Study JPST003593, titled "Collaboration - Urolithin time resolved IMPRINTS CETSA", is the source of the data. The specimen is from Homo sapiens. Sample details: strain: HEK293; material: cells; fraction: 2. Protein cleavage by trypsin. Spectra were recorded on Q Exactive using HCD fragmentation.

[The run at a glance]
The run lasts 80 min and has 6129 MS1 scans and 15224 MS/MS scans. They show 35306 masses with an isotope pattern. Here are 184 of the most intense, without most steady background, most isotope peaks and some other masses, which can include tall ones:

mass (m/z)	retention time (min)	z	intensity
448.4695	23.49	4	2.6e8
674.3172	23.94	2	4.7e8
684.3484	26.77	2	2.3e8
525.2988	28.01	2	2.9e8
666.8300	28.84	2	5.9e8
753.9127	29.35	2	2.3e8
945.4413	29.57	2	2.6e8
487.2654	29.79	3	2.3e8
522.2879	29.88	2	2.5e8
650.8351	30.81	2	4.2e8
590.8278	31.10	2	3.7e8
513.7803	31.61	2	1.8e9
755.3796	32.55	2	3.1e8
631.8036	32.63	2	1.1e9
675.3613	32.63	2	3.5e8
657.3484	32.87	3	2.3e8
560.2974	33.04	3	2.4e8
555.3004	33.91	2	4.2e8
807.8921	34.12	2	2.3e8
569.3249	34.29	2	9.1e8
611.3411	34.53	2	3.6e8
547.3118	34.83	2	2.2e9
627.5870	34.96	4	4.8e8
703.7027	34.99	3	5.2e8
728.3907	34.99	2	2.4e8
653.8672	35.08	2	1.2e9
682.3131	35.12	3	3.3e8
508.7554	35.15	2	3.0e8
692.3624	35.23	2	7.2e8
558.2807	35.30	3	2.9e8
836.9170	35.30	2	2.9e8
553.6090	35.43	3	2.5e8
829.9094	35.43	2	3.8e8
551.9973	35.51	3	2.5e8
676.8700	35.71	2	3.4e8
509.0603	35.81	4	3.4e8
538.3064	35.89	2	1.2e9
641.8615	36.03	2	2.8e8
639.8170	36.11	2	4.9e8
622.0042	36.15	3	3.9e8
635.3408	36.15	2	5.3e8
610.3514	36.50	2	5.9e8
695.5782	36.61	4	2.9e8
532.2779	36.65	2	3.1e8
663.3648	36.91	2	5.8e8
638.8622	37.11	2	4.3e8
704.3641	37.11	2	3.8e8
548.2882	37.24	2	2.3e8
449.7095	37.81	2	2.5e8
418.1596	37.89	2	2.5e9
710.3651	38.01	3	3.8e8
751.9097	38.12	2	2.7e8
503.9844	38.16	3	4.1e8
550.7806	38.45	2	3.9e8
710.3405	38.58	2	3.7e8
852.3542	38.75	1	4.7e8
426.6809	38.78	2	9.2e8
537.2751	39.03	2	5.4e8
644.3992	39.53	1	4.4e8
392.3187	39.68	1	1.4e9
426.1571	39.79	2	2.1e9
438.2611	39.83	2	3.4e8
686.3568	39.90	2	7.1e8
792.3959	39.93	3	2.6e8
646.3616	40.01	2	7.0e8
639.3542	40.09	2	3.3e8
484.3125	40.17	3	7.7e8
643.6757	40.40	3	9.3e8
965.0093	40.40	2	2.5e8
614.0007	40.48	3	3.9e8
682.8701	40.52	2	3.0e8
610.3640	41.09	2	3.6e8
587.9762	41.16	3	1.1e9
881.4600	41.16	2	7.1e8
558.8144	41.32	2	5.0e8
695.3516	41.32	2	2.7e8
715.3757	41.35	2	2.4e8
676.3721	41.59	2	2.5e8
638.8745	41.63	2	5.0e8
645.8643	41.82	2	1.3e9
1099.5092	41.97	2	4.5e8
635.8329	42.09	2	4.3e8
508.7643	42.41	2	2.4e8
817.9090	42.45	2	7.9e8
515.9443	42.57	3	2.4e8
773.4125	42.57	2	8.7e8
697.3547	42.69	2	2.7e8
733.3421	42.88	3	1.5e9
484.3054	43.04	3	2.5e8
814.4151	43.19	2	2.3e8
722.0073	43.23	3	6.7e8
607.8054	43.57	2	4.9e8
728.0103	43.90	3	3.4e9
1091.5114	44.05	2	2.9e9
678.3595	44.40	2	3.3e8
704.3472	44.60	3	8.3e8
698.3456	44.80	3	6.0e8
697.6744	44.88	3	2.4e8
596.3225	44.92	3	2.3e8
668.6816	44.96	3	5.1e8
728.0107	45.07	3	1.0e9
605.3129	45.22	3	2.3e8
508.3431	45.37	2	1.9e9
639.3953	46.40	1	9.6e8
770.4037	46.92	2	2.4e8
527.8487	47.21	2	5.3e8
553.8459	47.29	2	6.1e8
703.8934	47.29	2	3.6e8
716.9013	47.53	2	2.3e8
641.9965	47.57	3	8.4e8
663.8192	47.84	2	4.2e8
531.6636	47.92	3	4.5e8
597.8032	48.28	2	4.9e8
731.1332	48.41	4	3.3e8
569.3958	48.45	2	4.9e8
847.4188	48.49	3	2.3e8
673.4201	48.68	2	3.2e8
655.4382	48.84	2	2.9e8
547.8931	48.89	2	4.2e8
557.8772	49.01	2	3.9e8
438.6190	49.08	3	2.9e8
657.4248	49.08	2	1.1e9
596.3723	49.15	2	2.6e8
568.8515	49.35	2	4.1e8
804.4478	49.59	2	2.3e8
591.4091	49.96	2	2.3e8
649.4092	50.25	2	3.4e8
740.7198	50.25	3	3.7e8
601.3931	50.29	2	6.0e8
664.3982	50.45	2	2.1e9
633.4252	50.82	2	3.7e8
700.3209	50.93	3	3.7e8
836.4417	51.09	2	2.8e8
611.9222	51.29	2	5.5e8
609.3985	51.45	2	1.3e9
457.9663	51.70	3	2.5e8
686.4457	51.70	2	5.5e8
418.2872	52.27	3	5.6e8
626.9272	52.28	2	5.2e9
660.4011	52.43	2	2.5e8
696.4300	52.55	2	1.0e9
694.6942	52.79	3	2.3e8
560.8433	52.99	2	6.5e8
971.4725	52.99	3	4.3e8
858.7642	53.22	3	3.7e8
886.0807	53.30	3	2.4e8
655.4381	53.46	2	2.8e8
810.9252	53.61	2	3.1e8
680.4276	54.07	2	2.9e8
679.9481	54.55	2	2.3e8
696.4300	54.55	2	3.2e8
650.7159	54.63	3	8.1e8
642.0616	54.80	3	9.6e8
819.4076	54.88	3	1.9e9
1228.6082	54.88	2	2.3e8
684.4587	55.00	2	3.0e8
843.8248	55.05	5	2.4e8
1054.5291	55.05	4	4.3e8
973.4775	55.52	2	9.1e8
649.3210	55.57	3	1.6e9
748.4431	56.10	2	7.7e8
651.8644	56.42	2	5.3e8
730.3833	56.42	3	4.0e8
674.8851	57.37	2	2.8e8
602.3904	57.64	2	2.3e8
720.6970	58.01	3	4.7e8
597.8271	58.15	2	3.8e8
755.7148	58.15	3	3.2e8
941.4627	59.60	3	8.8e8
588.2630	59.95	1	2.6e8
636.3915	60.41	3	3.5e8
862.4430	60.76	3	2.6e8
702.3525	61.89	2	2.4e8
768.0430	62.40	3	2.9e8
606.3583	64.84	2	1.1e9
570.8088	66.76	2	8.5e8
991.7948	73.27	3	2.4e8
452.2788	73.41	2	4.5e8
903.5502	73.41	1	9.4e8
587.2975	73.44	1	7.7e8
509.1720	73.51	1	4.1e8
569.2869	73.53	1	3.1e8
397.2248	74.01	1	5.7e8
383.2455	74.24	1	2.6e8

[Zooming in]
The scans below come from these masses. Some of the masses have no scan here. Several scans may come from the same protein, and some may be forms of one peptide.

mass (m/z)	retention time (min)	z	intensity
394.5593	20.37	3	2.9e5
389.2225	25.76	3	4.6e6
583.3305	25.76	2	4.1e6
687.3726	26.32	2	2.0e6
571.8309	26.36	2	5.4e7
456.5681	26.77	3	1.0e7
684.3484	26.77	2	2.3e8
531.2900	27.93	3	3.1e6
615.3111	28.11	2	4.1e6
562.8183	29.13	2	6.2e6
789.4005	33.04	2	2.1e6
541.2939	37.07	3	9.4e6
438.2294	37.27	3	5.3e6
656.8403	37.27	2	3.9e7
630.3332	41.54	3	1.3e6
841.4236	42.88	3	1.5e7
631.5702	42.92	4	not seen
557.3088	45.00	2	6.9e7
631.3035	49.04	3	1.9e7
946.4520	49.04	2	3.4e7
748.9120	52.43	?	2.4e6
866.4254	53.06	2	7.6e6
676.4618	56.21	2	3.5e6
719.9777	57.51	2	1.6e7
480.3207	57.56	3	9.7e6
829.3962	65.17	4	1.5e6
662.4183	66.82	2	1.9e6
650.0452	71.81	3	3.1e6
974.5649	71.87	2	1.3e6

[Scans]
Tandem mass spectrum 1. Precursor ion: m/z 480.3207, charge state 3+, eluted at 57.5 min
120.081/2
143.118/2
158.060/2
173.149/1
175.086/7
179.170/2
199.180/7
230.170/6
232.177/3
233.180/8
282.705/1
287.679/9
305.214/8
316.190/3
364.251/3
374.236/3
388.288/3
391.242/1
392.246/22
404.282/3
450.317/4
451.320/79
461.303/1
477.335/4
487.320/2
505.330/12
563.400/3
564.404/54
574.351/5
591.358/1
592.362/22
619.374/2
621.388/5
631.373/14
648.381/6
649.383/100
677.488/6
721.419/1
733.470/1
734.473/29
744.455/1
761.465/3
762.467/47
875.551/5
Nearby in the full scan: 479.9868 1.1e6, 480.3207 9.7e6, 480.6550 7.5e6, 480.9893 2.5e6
Suggested sequence: (+304.21)-SLSGLILK(+304.21) - 99%
Fragment matches: 282.71 (y2^2+); 305.21 (tag ion); 364.25 (a1); 392.25 (b1); 451.32 (y1); 477.34 (a2); 487.32 (b2-18); 505.33 (b2); 564.40 (y2); 574.35 (b3-18); 592.36 (b3); 621.39 (a4); 631.37 (b4-18); 649.38 (b4); 677.49 (y3); 734.47 (a5); 744.46 (b5-18); 762.47 (b5); 875.55 (b6)

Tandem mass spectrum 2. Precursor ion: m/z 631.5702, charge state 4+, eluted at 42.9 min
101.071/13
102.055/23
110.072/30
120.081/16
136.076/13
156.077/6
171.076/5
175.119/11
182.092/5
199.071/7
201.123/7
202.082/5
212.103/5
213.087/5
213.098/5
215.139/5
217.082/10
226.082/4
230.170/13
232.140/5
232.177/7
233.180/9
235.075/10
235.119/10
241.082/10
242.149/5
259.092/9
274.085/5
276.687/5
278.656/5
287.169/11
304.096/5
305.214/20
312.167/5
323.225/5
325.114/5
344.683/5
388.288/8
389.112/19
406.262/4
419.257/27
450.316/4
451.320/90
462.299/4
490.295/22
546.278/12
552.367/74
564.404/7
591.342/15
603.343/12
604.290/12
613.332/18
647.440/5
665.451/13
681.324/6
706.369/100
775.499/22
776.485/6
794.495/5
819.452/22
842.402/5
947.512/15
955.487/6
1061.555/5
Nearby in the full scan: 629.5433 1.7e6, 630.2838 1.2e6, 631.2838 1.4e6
Suggested sequence: (+304.21)-NATDLQNSSM(+15.99)SEEELTK(+304.21) with an M+2 precursor - 99%
Fragment matches: 101.07 (imm Q); 102.06 (imm E); 199.07 (TD-18 internal); 202.08 (NS internal); 215.14 (LT internal); 217.08 (TD internal); 235.08 (SM(+15.99) internal); 241.08 (EE-18 internal); 242.15 (LQ internal); 259.09 (EE internal); 276.69 (y2^2+); 305.21 (tag ion); 419.26 (b1); 451.32 (y1); 462.30 (a2); 490.30 (b2); 552.37 (y2); 591.34 (b3); 647.44 (y3-18); 665.45 (y3); 706.37 (b4); 776.49 (y4-18); 794.50 (y4); 819.45 (b5); 947.51 (b6); 1061.56 (b7)

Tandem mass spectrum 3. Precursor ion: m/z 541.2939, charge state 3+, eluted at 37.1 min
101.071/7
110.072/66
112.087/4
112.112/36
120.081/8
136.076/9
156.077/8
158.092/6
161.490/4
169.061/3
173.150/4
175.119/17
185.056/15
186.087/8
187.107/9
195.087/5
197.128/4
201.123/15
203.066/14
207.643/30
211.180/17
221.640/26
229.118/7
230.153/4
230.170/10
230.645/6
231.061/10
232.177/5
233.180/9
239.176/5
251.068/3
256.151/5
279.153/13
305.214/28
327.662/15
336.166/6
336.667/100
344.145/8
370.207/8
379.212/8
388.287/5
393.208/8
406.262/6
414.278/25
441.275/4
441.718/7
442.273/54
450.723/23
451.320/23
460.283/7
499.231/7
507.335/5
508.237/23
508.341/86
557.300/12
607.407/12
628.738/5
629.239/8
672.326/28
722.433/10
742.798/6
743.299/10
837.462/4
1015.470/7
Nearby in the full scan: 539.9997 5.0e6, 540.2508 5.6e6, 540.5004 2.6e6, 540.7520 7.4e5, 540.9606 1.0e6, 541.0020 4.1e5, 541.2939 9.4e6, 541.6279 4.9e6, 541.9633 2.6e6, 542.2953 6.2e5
Suggested sequence: (+304.21)-HN(+0.98)DLDDVGK(+304.21) - 99%
Fragment matches: 110.07 (imm H); 201.12 (DL-28 internal); 203.07 (N(+0.98)D-28 internal); 221.64 (b1^2+); 229.12 (DL internal); 231.06 (N(+0.98)D internal); 279.15 (b2^2+); 305.21 (tag ion); 327.66 (b3-18^2+); 336.67 (b3^2+); 344.15 (N(+0.98)DL internal); 393.21 (b4^2+); 414.28 (a1); 441.72 (b5-18^2+); 442.27 (b1); 450.72 (b5^2+); 451.32 (y1); 499.23 (b6-18^2+); 508.24 (b6^2+); 508.34 (y2); 557.30 (b2); 607.41 (y3); 672.33 (b3); 722.43 (y4); 837.46 (y5); 1015.47 (b6)

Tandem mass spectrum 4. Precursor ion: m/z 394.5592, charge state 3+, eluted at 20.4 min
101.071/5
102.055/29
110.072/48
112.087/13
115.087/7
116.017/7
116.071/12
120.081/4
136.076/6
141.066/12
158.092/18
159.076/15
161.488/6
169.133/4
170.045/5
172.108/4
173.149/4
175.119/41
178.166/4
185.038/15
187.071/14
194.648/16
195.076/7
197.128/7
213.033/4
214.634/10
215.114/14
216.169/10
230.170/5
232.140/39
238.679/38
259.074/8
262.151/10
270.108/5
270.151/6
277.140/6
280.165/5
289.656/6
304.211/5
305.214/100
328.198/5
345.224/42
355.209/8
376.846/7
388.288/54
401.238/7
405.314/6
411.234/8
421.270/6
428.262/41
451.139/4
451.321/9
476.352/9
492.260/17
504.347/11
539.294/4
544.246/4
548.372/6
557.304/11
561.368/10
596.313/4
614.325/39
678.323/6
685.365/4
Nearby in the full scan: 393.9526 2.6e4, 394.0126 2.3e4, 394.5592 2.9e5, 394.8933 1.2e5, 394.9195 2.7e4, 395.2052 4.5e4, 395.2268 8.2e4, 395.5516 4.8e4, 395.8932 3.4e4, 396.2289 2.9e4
Suggested sequence: K(+304.21)AGEM(+15.99)LGR - 50%; or (+304.21)-KAGEM(+15.99)LGR - 40%
These differ only in where the modification sits.
Fragment matches (top candidate): 102.06 (imm E); 112.09 (imm R-17); 158.09 (y1-17); 175.12 (y1); 215.11 (y2-17); 232.14 (y2); 305.21 (tag ion); 328.20 (y3-17); 345.22 (y3); 405.31 (a1); 428.26 (y4-64); 476.35 (a2); 492.26 (y4); 504.35 (b2); 557.30 (y5-64); 561.37 (b3); 614.33 (y6-64); 678.32 (y6); 685.37 (y7-64)

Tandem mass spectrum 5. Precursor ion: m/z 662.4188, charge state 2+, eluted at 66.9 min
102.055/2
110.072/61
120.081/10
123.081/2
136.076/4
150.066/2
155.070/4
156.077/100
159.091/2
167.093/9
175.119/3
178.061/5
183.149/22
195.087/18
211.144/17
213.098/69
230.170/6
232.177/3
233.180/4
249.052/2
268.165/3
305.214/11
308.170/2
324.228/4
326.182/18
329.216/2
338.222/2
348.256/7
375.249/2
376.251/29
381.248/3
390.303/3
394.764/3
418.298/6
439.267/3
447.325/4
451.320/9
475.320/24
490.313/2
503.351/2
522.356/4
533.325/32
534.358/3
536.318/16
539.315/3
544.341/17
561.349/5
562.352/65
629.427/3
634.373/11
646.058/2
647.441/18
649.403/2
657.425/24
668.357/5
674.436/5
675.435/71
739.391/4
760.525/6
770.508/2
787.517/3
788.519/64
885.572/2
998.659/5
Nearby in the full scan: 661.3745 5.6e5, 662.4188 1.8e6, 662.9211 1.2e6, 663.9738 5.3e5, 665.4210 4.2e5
Suggested sequence: (+304.21)-AVSILPLLGH - 99%
Fragment matches: 110.07 (imm H); 156.08 (y1); 183.15 (LP-28 internal); 195.09 (y2-18); 211.14 (LP internal); 213.10 (y2); 305.21 (tag ion); 308.17 (y3-18); 324.23 (ILP internal); 326.18 (y3); 348.26 (a1); 376.25 (b1); 381.25 (PLLG internal); 439.27 (y4); 447.33 (a2); 475.32 (b2); 534.36 (a3); 536.32 (y5); 544.34 (b3-18); 562.35 (b3); 647.44 (a4); 649.40 (y6); 657.43 (b4-18); 675.44 (b4); 760.53 (a5); 770.51 (b5-18); 788.52 (b5); 885.57 (b6); 998.66 (b7)

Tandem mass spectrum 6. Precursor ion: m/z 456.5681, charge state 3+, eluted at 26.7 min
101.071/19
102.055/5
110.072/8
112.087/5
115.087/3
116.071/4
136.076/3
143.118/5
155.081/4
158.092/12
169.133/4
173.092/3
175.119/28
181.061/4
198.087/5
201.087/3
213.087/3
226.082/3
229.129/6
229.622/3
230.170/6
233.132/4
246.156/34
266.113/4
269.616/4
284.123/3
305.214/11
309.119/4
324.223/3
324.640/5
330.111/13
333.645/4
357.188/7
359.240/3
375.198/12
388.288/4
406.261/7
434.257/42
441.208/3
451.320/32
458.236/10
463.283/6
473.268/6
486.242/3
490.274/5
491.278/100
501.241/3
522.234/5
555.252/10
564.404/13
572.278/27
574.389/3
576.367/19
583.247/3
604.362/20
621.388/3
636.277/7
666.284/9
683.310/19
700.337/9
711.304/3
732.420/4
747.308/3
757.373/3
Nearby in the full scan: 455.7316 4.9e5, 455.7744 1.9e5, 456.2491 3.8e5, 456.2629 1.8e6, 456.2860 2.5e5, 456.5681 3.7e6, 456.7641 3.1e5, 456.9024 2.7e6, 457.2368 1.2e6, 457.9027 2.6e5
Suggested sequence: (+304.21)-EGLQNM(+15.99)EAR - 99%
Fragment matches: 101.07 (imm Q); 102.06 (imm E); 112.09 (imm R-17); 158.09 (y1-17); 173.09 (EA-28 internal); 175.12 (y1); 201.09 (EA internal); 229.13 (y2-17); 246.16 (y2); 305.21 (tag ion); 357.19 (y3-18); 375.20 (y3); 406.26 (a1); 434.26 (b1); 458.24 (y4-64); 463.28 (a2); 473.27 (b2-18); 491.28 (b2); 522.23 (y4); 572.28 (y5-64); 576.37 (a3); 604.36 (b3); 636.28 (y5); 700.34 (y6-64); 732.42 (b4); 747.31 (y6-17)

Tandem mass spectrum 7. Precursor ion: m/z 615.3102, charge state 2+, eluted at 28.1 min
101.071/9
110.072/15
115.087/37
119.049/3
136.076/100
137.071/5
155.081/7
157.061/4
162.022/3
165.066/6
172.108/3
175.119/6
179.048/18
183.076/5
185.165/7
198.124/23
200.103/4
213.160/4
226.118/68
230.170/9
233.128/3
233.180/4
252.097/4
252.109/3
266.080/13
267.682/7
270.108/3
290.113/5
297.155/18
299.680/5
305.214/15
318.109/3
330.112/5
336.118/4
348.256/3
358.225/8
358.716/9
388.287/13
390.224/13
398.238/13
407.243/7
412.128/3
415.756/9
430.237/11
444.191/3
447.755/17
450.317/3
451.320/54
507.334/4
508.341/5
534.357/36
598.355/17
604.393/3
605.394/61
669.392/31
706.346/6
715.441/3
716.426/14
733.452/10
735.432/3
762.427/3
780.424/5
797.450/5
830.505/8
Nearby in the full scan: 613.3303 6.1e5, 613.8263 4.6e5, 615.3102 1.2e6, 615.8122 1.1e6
Suggested sequence: GDYPQAM(+15.99)K(+304.21) - 99%
Fragment matches: 101.07 (imm Q); 136.08 (imm Y); 297.16 (PQA internal); 305.21 (tag ion); 318.11 (b3-18); 336.12 (b3); 415.76 (y5-64^2+); 444.19 (PQAM(+15.99) internal); 447.76 (y5^2+); 451.32 (y1); 534.36 (y2-64); 598.36 (y2); 605.39 (y3-64); 669.39 (y3); 733.45 (y4-64); 780.42 (y4-17); 797.45 (y4); 830.51 (y5-64)

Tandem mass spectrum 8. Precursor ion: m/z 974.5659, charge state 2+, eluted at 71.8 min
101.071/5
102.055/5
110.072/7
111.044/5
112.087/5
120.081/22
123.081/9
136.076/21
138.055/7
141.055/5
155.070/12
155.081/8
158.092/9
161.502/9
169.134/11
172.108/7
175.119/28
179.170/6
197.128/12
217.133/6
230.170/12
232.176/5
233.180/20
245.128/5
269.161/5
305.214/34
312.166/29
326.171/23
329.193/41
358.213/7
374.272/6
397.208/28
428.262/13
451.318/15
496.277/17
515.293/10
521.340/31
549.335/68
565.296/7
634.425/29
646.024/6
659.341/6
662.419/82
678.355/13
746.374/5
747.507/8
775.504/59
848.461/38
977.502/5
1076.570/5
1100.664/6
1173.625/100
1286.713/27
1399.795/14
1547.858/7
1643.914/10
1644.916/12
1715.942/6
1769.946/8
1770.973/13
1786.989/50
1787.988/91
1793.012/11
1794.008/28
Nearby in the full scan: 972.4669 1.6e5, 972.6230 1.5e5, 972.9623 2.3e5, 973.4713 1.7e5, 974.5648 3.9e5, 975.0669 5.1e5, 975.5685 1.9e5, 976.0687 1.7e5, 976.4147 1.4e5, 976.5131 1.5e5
Suggested sequence: (+304.21)-PFLLPVEAVYSVPGR - 99%
Fragment matches: 102.06 (imm E); 112.09 (imm R-17); 120.08 (imm F); 136.08 (imm Y); 155.08 (PG internal); 158.09 (y1-17); 169.13 (PV-28 internal); 175.12 (y1); 197.13 (PV internal); 305.21 (tag ion); 312.17 (y3-17); 326.17 (PVE internal); 329.19 (y3); 374.27 (a1); 397.21 (PVEA internal); 428.26 (y4); 496.28 (PVEAV internal); 515.29 (y5); 521.34 (a2); 549.34 (b2); 634.43 (a3); 659.34 (PVEAVY internal); 662.42 (b3); 678.36 (y6); 747.51 (a4); 775.50 (b4); 848.46 (y8); 977.50 (y9); 1076.57 (y10); 1100.66 (b7); 1173.63 (y11); 1286.71 (y12); 1399.80 (y13)

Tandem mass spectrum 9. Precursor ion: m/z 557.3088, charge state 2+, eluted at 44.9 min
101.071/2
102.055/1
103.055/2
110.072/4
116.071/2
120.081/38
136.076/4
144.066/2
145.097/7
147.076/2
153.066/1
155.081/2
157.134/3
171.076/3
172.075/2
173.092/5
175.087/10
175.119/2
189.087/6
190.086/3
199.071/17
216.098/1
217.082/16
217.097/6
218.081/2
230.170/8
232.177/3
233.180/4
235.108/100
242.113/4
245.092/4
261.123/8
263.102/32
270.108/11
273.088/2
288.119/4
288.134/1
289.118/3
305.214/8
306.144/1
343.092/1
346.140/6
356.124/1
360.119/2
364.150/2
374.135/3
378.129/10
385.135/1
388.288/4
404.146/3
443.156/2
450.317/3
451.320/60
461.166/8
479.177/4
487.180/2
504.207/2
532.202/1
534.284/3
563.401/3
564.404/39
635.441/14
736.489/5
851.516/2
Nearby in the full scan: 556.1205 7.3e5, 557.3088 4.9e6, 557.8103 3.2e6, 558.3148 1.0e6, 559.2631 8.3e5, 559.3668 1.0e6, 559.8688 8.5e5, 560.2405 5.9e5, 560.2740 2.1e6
Suggested sequence: DFDTALK(+304.21) - 98%
Fragment matches: 120.08 (imm F); 145.10 (TA-28 internal); 155.08 (TA-18 internal); 173.09 (TA internal); 189.09 (DT-28 internal); 199.07 (DT-18 internal); 217.08 (DT internal); 235.11 (a2); 245.09 (b2-18); 263.10 (b2); 270.11 (DTA-18 internal); 288.12 (DTA internal); 305.21 (tag ion); 346.14 (FDT-18 internal); 360.12 (b3-18); 364.15 (FDT internal); 378.13 (b3); 451.32 (y1); 461.17 (b4-18); 479.18 (b4); 532.20 (b5-18); 564.40 (y2); 635.44 (y3); 736.49 (y4); 851.52 (y5)

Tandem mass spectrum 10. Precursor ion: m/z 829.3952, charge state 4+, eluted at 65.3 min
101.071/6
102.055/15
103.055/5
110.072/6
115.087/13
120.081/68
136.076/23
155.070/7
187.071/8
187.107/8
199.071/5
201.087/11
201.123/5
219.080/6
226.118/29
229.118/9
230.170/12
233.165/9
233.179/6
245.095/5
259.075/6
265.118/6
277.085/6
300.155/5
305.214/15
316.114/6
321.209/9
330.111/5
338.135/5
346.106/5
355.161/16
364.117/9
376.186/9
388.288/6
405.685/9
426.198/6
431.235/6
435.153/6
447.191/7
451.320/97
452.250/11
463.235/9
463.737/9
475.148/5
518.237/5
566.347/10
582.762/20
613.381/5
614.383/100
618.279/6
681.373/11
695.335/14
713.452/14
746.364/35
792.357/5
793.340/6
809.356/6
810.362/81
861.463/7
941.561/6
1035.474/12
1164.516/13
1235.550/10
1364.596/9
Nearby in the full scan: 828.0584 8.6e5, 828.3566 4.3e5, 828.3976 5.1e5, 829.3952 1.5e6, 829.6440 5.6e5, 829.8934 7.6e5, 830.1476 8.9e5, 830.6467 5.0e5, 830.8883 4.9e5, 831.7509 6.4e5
Suggested sequence: (+304.21)-M(+15.99)ENDPQEAESEM(+15.99)ALDAEFLDVYK(+304.21) - 99%
Fragment matches: 101.07 (imm Q); 102.06 (imm E); 120.08 (imm F); 136.08 (imm Y); 187.07 (DA internal); 201.09 (EA internal); 201.12 (LD-28 internal); 219.08 (M(+15.99)A internal); 226.12 (PQ internal); 229.12 (LD internal); 259.08 (EM(+15.99)-18 internal); 277.09 (EM(+15.99) internal); 300.16 (ALD internal); 305.21 (tag ion); 316.11 (DAE internal); 346.11 (SEM(+15.99)-18 internal); 355.16 (PQE internal); 364.12 (SEM(+15.99) internal); 376.19 (FLD internal); 426.20 (PQEA internal); 435.15 (SEM(+15.99)A internal); 447.19 (M(+15.99)ALD internal); 451.32 (y1); 452.25 (b1); 614.38 (y2); 695.34 (b3); 713.45 (y3); 746.36 (b4-64); 792.36 (b4-18); 793.34 (b4-17); 810.36 (b4); 941.56 (y5); 1035.47 (b6); 1164.52 (b7); 1235.55 (b8); 1364.60 (b9)

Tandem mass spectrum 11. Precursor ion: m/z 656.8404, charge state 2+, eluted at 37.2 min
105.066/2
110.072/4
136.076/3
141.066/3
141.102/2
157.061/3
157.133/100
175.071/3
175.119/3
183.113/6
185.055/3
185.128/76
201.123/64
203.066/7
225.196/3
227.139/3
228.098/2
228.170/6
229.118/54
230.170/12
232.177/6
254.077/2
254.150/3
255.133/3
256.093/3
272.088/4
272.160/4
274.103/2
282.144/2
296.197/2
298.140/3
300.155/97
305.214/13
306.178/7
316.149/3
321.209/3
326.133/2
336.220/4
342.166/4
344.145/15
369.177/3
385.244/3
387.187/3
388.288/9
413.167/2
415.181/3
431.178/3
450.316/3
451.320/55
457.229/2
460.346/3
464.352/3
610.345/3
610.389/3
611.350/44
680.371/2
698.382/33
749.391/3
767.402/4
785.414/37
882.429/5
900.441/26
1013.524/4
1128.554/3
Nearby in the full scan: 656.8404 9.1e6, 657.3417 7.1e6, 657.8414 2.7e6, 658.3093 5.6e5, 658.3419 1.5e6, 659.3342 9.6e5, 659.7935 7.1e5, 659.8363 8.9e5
Suggested sequence: ALDLDSSC(+57.02)K(+304.21) - 99%
Fragment matches: 157.06 (SS-18 internal); 157.13 (a2); 175.07 (SS internal); 185.06 (DS-18 internal); 185.13 (b2); 201.12 (LD-28 internal); 203.07 (DS internal); 229.12 (LD internal); 272.16 (a3); 282.14 (b3-18); 298.14 (LDS-18 internal); 300.16 (b3); 305.21 (tag ion); 316.15 (LDS internal); 344.15 (DLD internal); 431.18 (DLDS internal); 451.32 (y1); 457.23 (LDLD internal); 611.35 (y2); 680.37 (y3-18); 698.38 (y3); 767.40 (y4-18); 785.41 (y4); 882.43 (y5-18); 900.44 (y5); 1013.52 (y6); 1128.55 (y7)

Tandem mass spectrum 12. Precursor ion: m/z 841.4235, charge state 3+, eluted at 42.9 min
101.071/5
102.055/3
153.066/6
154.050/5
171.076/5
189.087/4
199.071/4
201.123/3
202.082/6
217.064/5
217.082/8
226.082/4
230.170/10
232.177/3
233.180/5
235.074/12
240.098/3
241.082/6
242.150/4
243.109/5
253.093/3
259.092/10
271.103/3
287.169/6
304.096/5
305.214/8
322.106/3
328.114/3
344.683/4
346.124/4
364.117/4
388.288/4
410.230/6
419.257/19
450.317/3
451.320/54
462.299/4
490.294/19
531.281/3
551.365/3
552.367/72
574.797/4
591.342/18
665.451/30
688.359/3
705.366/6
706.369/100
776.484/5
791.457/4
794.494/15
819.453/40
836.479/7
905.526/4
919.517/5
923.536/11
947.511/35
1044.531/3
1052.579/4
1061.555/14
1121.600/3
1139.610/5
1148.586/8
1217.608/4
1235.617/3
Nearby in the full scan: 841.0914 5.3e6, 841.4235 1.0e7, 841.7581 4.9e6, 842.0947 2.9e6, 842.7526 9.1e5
Suggested sequence: (+304.21)-NATDLQNSSM(+15.99)SEEELTK(+304.21) with an M+1 precursor - 99%
Fragment matches: 101.07 (imm Q); 102.06 (imm E); 189.09 (TD-28 internal); 199.07 (TD-18 internal); 202.08 (NS internal); 217.06 (SM(+15.99)-18 internal); 217.08 (TD internal); 235.07 (SM(+15.99) internal); 241.08 (EE-18 internal); 242.15 (LQ internal); 243.11 (QN internal); 259.09 (EE internal); 304.10 (SSM(+15.99)-18 internal); 305.21 (tag ion); 322.11 (SSM(+15.99) internal); 328.11 (SEE-18 internal); 346.12 (SEE internal); 364.12 (M(+15.99)SE internal); 419.26 (b1); 451.32 (y1); 462.30 (a2); 490.29 (b2); 552.37 (y2); 591.34 (b3); 665.45 (y3); 688.36 (b4-18); 706.37 (b4); 776.48 (y4-18); 791.46 (a5); 794.49 (y4); 819.45 (b5); 905.53 (y5-18); 919.52 (a6); 923.54 (y5); 947.51 (b6); 1044.53 (b7-17); 1052.58 (y6); 1061.56 (b7); 1121.60 (y7-18); 1139.61 (y7); 1148.59 (b8); 1217.61 (b9-18); 1235.62 (b9)

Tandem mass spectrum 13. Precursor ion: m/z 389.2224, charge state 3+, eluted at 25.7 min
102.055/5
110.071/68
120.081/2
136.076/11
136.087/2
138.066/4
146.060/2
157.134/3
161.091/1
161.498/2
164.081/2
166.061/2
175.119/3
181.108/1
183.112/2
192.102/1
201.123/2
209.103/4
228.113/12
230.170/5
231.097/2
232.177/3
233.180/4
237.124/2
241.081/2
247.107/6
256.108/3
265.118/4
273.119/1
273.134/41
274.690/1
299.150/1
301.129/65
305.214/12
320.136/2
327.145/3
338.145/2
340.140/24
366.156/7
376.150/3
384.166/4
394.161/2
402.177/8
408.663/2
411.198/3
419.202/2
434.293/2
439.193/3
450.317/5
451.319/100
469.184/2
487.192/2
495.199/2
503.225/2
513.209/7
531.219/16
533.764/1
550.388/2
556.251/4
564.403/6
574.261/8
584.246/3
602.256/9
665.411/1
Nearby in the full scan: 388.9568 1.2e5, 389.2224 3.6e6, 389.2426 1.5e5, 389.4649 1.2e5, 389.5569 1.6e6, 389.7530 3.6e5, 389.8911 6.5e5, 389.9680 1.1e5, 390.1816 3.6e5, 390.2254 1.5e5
Suggested sequence: HYTEAIK(+304.21) - 98%
Fragment matches: 102.06 (imm E); 110.07 (imm H); 136.08 (imm Y); 231.10 (TE internal); 237.12 (YT-28 internal); 247.11 (YT-18 internal); 265.12 (YT internal); 273.13 (a2); 301.13 (b2); 305.21 (tag ion); 376.15 (YTE-18 internal); 384.17 (b3-18); 394.16 (YTE internal); 402.18 (b3); 434.29 (y1-17); 451.32 (y1); 503.23 (a4); 513.21 (b4-18); 531.22 (b4); 564.40 (y2); 574.26 (a5); 584.25 (b5-18); 602.26 (b5)

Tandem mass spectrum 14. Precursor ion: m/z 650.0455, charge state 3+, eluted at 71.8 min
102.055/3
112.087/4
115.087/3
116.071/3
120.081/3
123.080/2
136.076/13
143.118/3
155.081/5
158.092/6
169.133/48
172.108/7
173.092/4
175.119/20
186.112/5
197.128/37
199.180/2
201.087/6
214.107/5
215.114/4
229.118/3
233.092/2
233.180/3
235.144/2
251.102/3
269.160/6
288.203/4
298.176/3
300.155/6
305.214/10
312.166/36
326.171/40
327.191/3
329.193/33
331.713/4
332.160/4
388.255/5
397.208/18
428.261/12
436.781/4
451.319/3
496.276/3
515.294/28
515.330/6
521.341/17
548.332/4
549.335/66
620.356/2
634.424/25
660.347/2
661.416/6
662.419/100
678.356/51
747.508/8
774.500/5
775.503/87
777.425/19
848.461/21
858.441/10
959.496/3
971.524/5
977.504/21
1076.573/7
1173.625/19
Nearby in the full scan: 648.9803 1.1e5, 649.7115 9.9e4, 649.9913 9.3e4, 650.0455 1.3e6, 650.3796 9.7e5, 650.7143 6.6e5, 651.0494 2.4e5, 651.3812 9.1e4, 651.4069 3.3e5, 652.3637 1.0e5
Same neutral mass as scan 8, at another charge and at about the same time. Shared peaks include scan 8's y3, y4, y5, y6, y8, y9, y10 and y11.
Suggested sequence: (+304.21)-PFLLPVEAVYSVPGR - 99%
Fragment matches: 102.06 (imm E); 112.09 (imm R-17); 120.08 (imm F); 136.08 (imm Y); 155.08 (PG internal); 158.09 (y1-17); 169.13 (PV-28 internal); 173.09 (EA-28 internal); 175.12 (y1); 197.13 (PV internal); 201.09 (EA internal); 215.11 (y2-17); 229.12 (VE internal); 233.09 (YS-18 internal); 251.10 (YS internal); 300.16 (VEA internal); 305.21 (tag ion); 312.17 (y3-17); 326.17 (PVE internal); 329.19 (y3); 397.21 (PVEA internal); 428.26 (y4); 496.28 (PVEAV internal); 515.29 (y5); 521.34 (a2); 549.34 (b2); 634.42 (a3); 660.35 (y6-18); 662.42 (b3); 678.36 (y6); 747.51 (a4); 775.50 (b4); 777.43 (y7); 848.46 (y8); 959.50 (y9-18); 977.50 (y9); 1076.57 (y10); 1173.63 (y11)

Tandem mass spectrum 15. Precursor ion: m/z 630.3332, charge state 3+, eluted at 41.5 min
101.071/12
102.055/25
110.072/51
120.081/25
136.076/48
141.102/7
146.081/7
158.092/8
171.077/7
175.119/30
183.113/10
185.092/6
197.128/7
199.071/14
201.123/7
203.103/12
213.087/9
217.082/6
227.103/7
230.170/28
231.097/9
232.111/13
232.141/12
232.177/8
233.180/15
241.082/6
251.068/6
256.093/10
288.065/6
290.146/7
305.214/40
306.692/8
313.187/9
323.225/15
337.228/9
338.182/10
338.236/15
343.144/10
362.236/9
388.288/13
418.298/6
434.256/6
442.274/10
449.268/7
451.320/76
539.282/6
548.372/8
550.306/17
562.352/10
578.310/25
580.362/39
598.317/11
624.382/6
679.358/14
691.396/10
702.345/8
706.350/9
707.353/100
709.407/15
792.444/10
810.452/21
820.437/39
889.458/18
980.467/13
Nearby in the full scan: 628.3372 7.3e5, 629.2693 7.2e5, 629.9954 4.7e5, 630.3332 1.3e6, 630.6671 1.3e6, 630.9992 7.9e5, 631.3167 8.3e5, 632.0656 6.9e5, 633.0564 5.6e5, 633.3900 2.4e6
Suggested sequence: (+304.21)-GSEEIC(+57.02)VTEEK(+304.21) - 99%
Fragment matches: 102.06 (imm E); 305.21 (tag ion); 362.24 (b1); 449.27 (b2); 451.32 (y1); 562.35 (y2-18); 578.31 (b3); 580.36 (y2); 679.36 (a4); 691.40 (y3-18); 707.35 (b4); 709.41 (y3); 792.44 (y4-18); 810.45 (y4); 820.44 (b5); 980.47 (b6)

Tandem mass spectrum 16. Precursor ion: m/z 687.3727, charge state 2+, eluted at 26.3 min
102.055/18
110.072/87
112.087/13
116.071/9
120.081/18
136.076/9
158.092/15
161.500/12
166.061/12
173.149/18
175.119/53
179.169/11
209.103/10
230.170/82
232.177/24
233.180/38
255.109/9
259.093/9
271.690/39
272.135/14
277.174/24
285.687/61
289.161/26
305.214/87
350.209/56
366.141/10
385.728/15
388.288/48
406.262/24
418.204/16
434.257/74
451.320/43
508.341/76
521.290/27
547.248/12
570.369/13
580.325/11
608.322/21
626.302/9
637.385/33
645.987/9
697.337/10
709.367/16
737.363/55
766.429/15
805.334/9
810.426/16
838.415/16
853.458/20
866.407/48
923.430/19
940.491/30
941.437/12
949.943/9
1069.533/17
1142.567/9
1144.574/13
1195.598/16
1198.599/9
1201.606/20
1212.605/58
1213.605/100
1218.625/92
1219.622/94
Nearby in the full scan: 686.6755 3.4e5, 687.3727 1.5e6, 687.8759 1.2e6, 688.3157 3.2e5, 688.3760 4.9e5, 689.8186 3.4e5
Suggested sequence: (+304.21)-ESSEEGK(+304.21) - 99%
Fragment matches: 102.06 (imm E); 305.21 (tag ion); 406.26 (a1); 434.26 (b1); 451.32 (y1); 508.34 (y2); 521.29 (b2); 580.33 (a3); 608.32 (b3); 637.39 (y3); 709.37 (a4); 737.36 (b4); 766.43 (y4); 838.42 (a5); 853.46 (y5); 866.41 (b5); 923.43 (b6); 940.49 (y6)

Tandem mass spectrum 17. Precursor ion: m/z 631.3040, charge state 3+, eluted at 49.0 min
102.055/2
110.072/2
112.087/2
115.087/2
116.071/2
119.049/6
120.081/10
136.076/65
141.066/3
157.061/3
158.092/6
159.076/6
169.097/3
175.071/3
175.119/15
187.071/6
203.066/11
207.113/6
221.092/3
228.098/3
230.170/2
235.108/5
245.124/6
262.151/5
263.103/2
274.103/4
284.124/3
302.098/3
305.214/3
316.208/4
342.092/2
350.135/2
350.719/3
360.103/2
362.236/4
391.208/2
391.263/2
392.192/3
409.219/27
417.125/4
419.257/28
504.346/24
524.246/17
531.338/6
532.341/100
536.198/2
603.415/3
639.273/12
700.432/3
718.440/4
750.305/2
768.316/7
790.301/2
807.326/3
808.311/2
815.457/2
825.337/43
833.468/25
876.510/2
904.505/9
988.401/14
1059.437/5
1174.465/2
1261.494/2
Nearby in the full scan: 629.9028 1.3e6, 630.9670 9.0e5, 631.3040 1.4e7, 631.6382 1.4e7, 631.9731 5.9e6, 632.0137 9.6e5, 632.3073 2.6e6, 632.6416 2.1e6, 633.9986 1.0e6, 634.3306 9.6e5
Suggested sequence: (+304.21)-GGLVSDAYGEDDFSR - 99%
Fragment matches: 102.06 (imm E); 112.09 (imm R-17); 120.08 (imm F); 136.08 (imm Y); 158.09 (y1-17); 159.08 (DA-28 internal); 175.07 (SD-28 internal); 175.12 (y1); 187.07 (DA internal); 203.07 (SD internal); 207.11 (AY-28 internal); 221.09 (YG internal); 235.11 (AY internal); 245.12 (y2-17); 262.15 (y2); 263.10 (DF internal); 274.10 (SDA internal); 302.10 (GED internal); 305.21 (tag ion); 342.09 (EDD-18 internal); 350.14 (DAY internal); 360.10 (EDD internal); 362.24 (b1); 391.21 (y3-18); 391.26 (a2); 392.19 (y3-17); 409.22 (y3); 417.13 (GEDD internal); 419.26 (b2); 504.35 (a3); 524.25 (y4); 532.34 (b3); 639.27 (y5); 700.43 (b5-18); 718.44 (b5); 750.31 (y6-18); 768.32 (y6); 807.33 (y7-18); 808.31 (y7-17); 815.46 (b6-18); 825.34 (y7); 833.47 (b6); 876.51 (a7); 904.51 (b7); 988.40 (y8); 1059.44 (y9); 1174.47 (y10); 1261.49 (y11)

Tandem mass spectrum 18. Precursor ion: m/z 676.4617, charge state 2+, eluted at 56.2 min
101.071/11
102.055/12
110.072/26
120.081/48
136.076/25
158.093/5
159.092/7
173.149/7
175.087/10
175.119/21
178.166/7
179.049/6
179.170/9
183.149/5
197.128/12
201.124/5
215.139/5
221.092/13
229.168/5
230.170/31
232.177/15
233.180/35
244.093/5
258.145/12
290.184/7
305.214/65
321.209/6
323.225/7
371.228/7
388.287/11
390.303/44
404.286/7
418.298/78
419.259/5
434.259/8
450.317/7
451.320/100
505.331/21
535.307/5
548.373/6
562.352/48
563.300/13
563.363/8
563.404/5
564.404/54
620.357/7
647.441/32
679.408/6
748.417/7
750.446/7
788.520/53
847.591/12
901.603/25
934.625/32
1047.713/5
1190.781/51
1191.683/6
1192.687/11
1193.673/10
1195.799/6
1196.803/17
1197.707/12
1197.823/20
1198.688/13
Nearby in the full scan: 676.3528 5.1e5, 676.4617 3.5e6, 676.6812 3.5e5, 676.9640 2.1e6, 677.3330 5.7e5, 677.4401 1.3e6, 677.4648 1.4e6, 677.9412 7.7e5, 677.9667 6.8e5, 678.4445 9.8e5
Relative to scan 1, the neutral mass is about 87.03 Da lighter. Shared peaks include scan 1's y1 and y2. Moved by the same mass: scan 1's b2 to 418.30 (b1 here), b3 to 505.33 (b2 here), b4 to 562.35 (b3 here), b6 to 788.52 (b5 here).
Suggested sequence: (+304.21)-LSGLILK(+304.21) - 60%; or (+304.21)-ISGIILK(+304.21) - 20%
Leucine and isoleucine cannot be told apart here.
Fragment matches (top candidate): 258.15 (SGL internal); 305.21 (tag ion); 371.23 (SGLI internal); 390.30 (a1); 418.30 (b1); 451.32 (y1); 505.33 (b2); 562.35 (b3); 564.40 (y2); 788.52 (b5); 847.59 (y5); 901.60 (b6); 934.63 (y6)

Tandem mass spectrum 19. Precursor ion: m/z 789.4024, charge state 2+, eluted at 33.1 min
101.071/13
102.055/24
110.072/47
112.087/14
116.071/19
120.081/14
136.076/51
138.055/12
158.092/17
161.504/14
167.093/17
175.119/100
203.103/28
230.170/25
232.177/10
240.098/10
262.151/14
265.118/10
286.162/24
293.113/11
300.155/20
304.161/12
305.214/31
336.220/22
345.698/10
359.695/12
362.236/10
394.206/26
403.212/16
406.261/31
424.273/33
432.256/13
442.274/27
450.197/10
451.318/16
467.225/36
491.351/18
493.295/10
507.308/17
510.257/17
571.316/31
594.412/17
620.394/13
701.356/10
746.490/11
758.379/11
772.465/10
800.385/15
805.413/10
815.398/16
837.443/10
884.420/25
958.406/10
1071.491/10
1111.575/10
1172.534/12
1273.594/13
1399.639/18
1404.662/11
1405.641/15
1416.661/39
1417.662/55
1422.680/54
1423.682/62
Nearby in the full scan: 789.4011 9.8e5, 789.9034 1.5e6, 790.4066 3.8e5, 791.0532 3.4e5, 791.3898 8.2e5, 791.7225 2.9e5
Suggested sequence: (+304.21)-TTISSTSEYER - 99%
Fragment matches: 102.06 (imm E); 112.09 (imm R-17); 136.08 (imm Y); 158.09 (y1-17); 175.12 (y1); 304.16 (y2); 305.21 (tag ion); 406.26 (b1); 450.20 (y3-17); 467.23 (y3); 507.31 (b2); 620.39 (b3); 958.41 (y8); 1071.49 (y9); 1111.58 (b8); 1172.53 (y10)

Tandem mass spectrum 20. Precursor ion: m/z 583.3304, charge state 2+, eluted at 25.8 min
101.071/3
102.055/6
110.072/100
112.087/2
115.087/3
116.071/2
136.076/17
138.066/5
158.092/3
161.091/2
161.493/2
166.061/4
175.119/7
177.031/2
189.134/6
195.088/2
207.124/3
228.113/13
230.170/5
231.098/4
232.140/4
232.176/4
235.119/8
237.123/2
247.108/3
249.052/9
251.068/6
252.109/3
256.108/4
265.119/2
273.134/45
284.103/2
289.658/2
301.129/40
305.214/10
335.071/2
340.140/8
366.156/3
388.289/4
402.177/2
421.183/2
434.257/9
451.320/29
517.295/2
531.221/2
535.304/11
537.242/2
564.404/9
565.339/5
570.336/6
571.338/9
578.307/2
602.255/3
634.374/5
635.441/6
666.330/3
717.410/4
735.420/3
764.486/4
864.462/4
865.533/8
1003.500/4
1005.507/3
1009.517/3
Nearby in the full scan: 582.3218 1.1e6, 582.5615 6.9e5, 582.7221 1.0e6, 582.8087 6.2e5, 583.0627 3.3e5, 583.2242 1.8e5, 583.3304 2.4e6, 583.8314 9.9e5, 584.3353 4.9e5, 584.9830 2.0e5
The same neutral mass as scan 13, in a different charge state and at about the same time. The peaks in common include scan 13's b2, b3, b4, b5, y1 and y2.
Suggested sequence: HYTEAIK(+304.21) - 95%
Fragment matches: 102.06 (imm E); 110.07 (imm H); 136.08 (imm Y); 231.10 (TE internal); 237.12 (YT-28 internal); 247.11 (YT-18 internal); 265.12 (YT internal); 273.13 (a2); 301.13 (b2); 305.21 (tag ion); 402.18 (b3); 451.32 (y1); 531.22 (b4); 564.40 (y2); 602.26 (b5); 635.44 (y3); 764.49 (y4); 865.53 (y5)

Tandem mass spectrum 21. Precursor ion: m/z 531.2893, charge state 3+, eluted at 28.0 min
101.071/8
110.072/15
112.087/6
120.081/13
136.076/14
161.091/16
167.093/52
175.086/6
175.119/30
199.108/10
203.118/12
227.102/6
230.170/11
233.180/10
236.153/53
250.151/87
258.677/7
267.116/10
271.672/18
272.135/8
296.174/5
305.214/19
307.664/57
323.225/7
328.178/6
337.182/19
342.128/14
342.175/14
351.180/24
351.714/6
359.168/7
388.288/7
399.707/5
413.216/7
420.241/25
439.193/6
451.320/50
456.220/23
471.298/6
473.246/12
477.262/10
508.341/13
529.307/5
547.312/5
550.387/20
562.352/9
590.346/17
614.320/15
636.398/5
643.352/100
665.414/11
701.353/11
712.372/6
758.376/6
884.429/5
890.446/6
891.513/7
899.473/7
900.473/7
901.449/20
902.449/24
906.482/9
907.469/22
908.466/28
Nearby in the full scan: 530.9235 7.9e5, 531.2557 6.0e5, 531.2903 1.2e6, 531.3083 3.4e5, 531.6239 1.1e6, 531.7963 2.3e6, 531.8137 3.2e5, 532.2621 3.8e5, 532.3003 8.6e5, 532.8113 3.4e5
Suggested sequence: (+304.21)-H(+57.02)DSPEDVK(+304.21) - 90%
Fragment matches: 110.07 (imm H); 250.15 (b1^2+); 305.21 (tag ion); 307.66 (b2^2+); 342.13 (PED internal); 342.18 (b3-18^2+); 351.18 (b3^2+); 399.71 (b4^2+); 451.32 (y1); 471.30 (a1); 550.39 (y2); 614.32 (b2); 665.41 (y3); 701.35 (b3); 891.51 (y5)

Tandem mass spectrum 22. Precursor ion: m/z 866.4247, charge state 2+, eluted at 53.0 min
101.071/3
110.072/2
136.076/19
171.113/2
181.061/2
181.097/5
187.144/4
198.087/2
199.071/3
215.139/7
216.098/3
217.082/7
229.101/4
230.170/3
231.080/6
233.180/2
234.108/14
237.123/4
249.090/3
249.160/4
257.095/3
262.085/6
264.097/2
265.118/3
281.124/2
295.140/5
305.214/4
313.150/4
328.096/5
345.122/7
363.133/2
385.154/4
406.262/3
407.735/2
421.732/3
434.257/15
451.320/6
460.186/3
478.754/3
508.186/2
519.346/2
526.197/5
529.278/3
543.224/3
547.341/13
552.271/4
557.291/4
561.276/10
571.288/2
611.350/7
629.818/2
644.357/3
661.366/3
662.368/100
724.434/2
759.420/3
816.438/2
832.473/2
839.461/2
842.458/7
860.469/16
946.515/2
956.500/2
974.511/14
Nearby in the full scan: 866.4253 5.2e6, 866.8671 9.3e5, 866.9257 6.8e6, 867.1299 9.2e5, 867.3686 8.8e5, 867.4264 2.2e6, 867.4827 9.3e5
Suggested sequence: (+304.21)-ELDPTNM(+15.99)TYITN - 99%
Fragment matches: 136.08 (imm Y); 187.14 (IT-28 internal); 215.14 (IT internal); 216.10 (y2-18); 217.08 (y2-17); 231.08 (M(+15.99)T-18 internal); 234.11 (y2); 237.12 (TY-28 internal); 249.09 (M(+15.99)T internal); 262.09 (NM(+15.99) internal); 265.12 (TY internal); 295.14 (PTN-18 internal); 305.21 (tag ion); 313.15 (PTN internal); 345.12 (TNM(+15.99)-18 internal); 363.13 (TNM(+15.99) internal); 406.26 (a1); 434.26 (b1); 460.19 (PTNM(+15.99) internal); 519.35 (a2); 526.20 (NM(+15.99)TY internal); 547.34 (b2); 644.36 (b3-18); 662.37 (b3); 759.42 (b4); 832.47 (a5); 842.46 (b5-18); 860.47 (b5); 946.52 (a6); 956.50 (b6-18); 974.51 (b6)

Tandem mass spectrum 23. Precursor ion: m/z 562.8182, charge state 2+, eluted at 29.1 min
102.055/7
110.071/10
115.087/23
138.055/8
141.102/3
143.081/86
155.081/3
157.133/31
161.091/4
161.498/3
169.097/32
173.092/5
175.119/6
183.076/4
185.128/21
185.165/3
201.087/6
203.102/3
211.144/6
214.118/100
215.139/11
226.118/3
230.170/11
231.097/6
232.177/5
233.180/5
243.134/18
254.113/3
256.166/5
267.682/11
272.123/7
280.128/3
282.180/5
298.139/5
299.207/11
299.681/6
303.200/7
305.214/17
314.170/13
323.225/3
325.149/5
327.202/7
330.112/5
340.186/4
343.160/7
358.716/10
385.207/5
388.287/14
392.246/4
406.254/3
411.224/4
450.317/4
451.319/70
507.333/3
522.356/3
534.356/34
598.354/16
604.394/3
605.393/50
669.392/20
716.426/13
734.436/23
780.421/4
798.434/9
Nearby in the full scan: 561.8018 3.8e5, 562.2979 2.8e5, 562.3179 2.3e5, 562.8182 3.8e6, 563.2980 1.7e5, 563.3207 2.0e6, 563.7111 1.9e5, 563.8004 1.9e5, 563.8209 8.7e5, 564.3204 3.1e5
Suggested sequence: AAALEAM(+15.99)K(+304.21) - 99%
Fragment matches: 102.06 (imm E); 115.09 (a2); 143.08 (b2); 214.12 (b3); 256.17 (AAL internal); 299.21 (a4); 305.21 (tag ion); 314.17 (ALE internal); 327.20 (b4); 385.21 (AALE internal); 451.32 (y1); 534.36 (y2-64); 598.35 (y2); 605.39 (y3-64); 669.39 (y3); 734.44 (y4-64); 780.42 (y4-18); 798.43 (y4)

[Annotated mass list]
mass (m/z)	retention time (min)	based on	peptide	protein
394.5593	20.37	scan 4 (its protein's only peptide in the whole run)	K(+304.21)AGEM(+15.99)LGR (site uncertain)	NAGK (rests on one peptide)
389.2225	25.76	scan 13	HYTEAIK(+304.21)	STIP1
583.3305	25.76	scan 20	HYTEAIK(+304.21)	STIP1
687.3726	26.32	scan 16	(+304.21)-ESSEEGK(+304.21)	RABL6
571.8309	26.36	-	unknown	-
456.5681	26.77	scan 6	(+304.21)-EGLQNM(+15.99)EAR	STIP1
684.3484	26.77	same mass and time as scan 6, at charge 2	(+304.21)-EGLQNM(+15.99)EAR	STIP1
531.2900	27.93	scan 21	(+304.21)-H(+57.02)DSPEDVK(+304.21)	STIP1
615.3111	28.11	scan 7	GDYPQAM(+15.99)K(+304.21)	STIP1
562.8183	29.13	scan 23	AAALEAM(+15.99)K(+304.21)	STIP1
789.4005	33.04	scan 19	(+304.21)-TTISSTSEYER	BDP1
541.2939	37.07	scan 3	(+304.21)-HN(+0.98)DLDDVGK(+304.21)	AARS1
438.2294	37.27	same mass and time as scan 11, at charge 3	ALDLDSSC(+57.02)K(+304.21)	STIP1
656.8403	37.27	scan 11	ALDLDSSC(+57.02)K(+304.21)	STIP1
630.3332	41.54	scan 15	(+304.21)-GSEEIC(+57.02)VTEEK(+304.21)	BDP1
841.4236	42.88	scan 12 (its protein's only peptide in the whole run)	(+304.21)-NATDLQNSSM(+15.99)SEEELTK(+304.21) with an M+1 precursor	PEX19 (rests on one peptide)
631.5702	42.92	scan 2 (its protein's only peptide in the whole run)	(+304.21)-NATDLQNSSM(+15.99)SEEELTK(+304.21) with an M+2 precursor	PEX19 (rests on one peptide)
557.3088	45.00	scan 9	DFDTALK(+304.21)	STIP1
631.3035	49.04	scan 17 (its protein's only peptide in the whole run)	(+304.21)-GGLVSDAYGEDDFSR	SAP30BP (rests on one peptide)
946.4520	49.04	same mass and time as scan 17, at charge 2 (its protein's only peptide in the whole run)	(+304.21)-GGLVSDAYGEDDFSR	SAP30BP (rests on one peptide)
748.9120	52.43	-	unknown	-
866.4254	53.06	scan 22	(+304.21)-ELDPTNM(+15.99)TYITN	STIP1
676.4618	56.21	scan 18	(+304.21)-LSGLILK(+304.21) (uncertain)	TNPO1 (or a close relative), if the peptide is right
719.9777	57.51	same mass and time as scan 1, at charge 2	(+304.21)-SLSGLILK(+304.21)	TNPO1 (or a close relative)
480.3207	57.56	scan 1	(+304.21)-SLSGLILK(+304.21)	TNPO1 (or a close relative)
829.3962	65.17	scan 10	(+304.21)-M(+15.99)ENDPQEAESEM(+15.99)ALDAEFLDVYK(+304.21)	RABL6
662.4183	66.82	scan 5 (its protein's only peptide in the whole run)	(+304.21)-AVSILPLLGH	WBP11 (rests on one peptide)
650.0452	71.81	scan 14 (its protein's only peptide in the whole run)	(+304.21)-PFLLPVEAVYSVPGR	TUFM (rests on one peptide)
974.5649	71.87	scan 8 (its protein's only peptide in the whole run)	(+304.21)-PFLLPVEAVYSVPGR	TUFM (rests on one peptide)

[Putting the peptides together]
- Scans 6, 7, 9, 11, 13, 20, 21, 22 and 23: 8 peptides of Stress-induced-phosphoprotein 1 (STIP1, P31948). These scans cover residues 110-118, 240-246, 253-264, 374-388, 435-442, 454-462 and 479-486 of its 543 residues.
- Scans 10 and 16: 2 peptides of Rab-like protein 6 (RABL6, Q3YEC7). These scans cover residues 116-138 and 639-645 of its 729 residues.
- Scans 15 and 19: 2 peptides of Transcription factor TFIIIB component B'' homolog (BDP1, A6H8Y1). These scans cover residues 1294-1304 and 1815-1825 of its 2624 residues.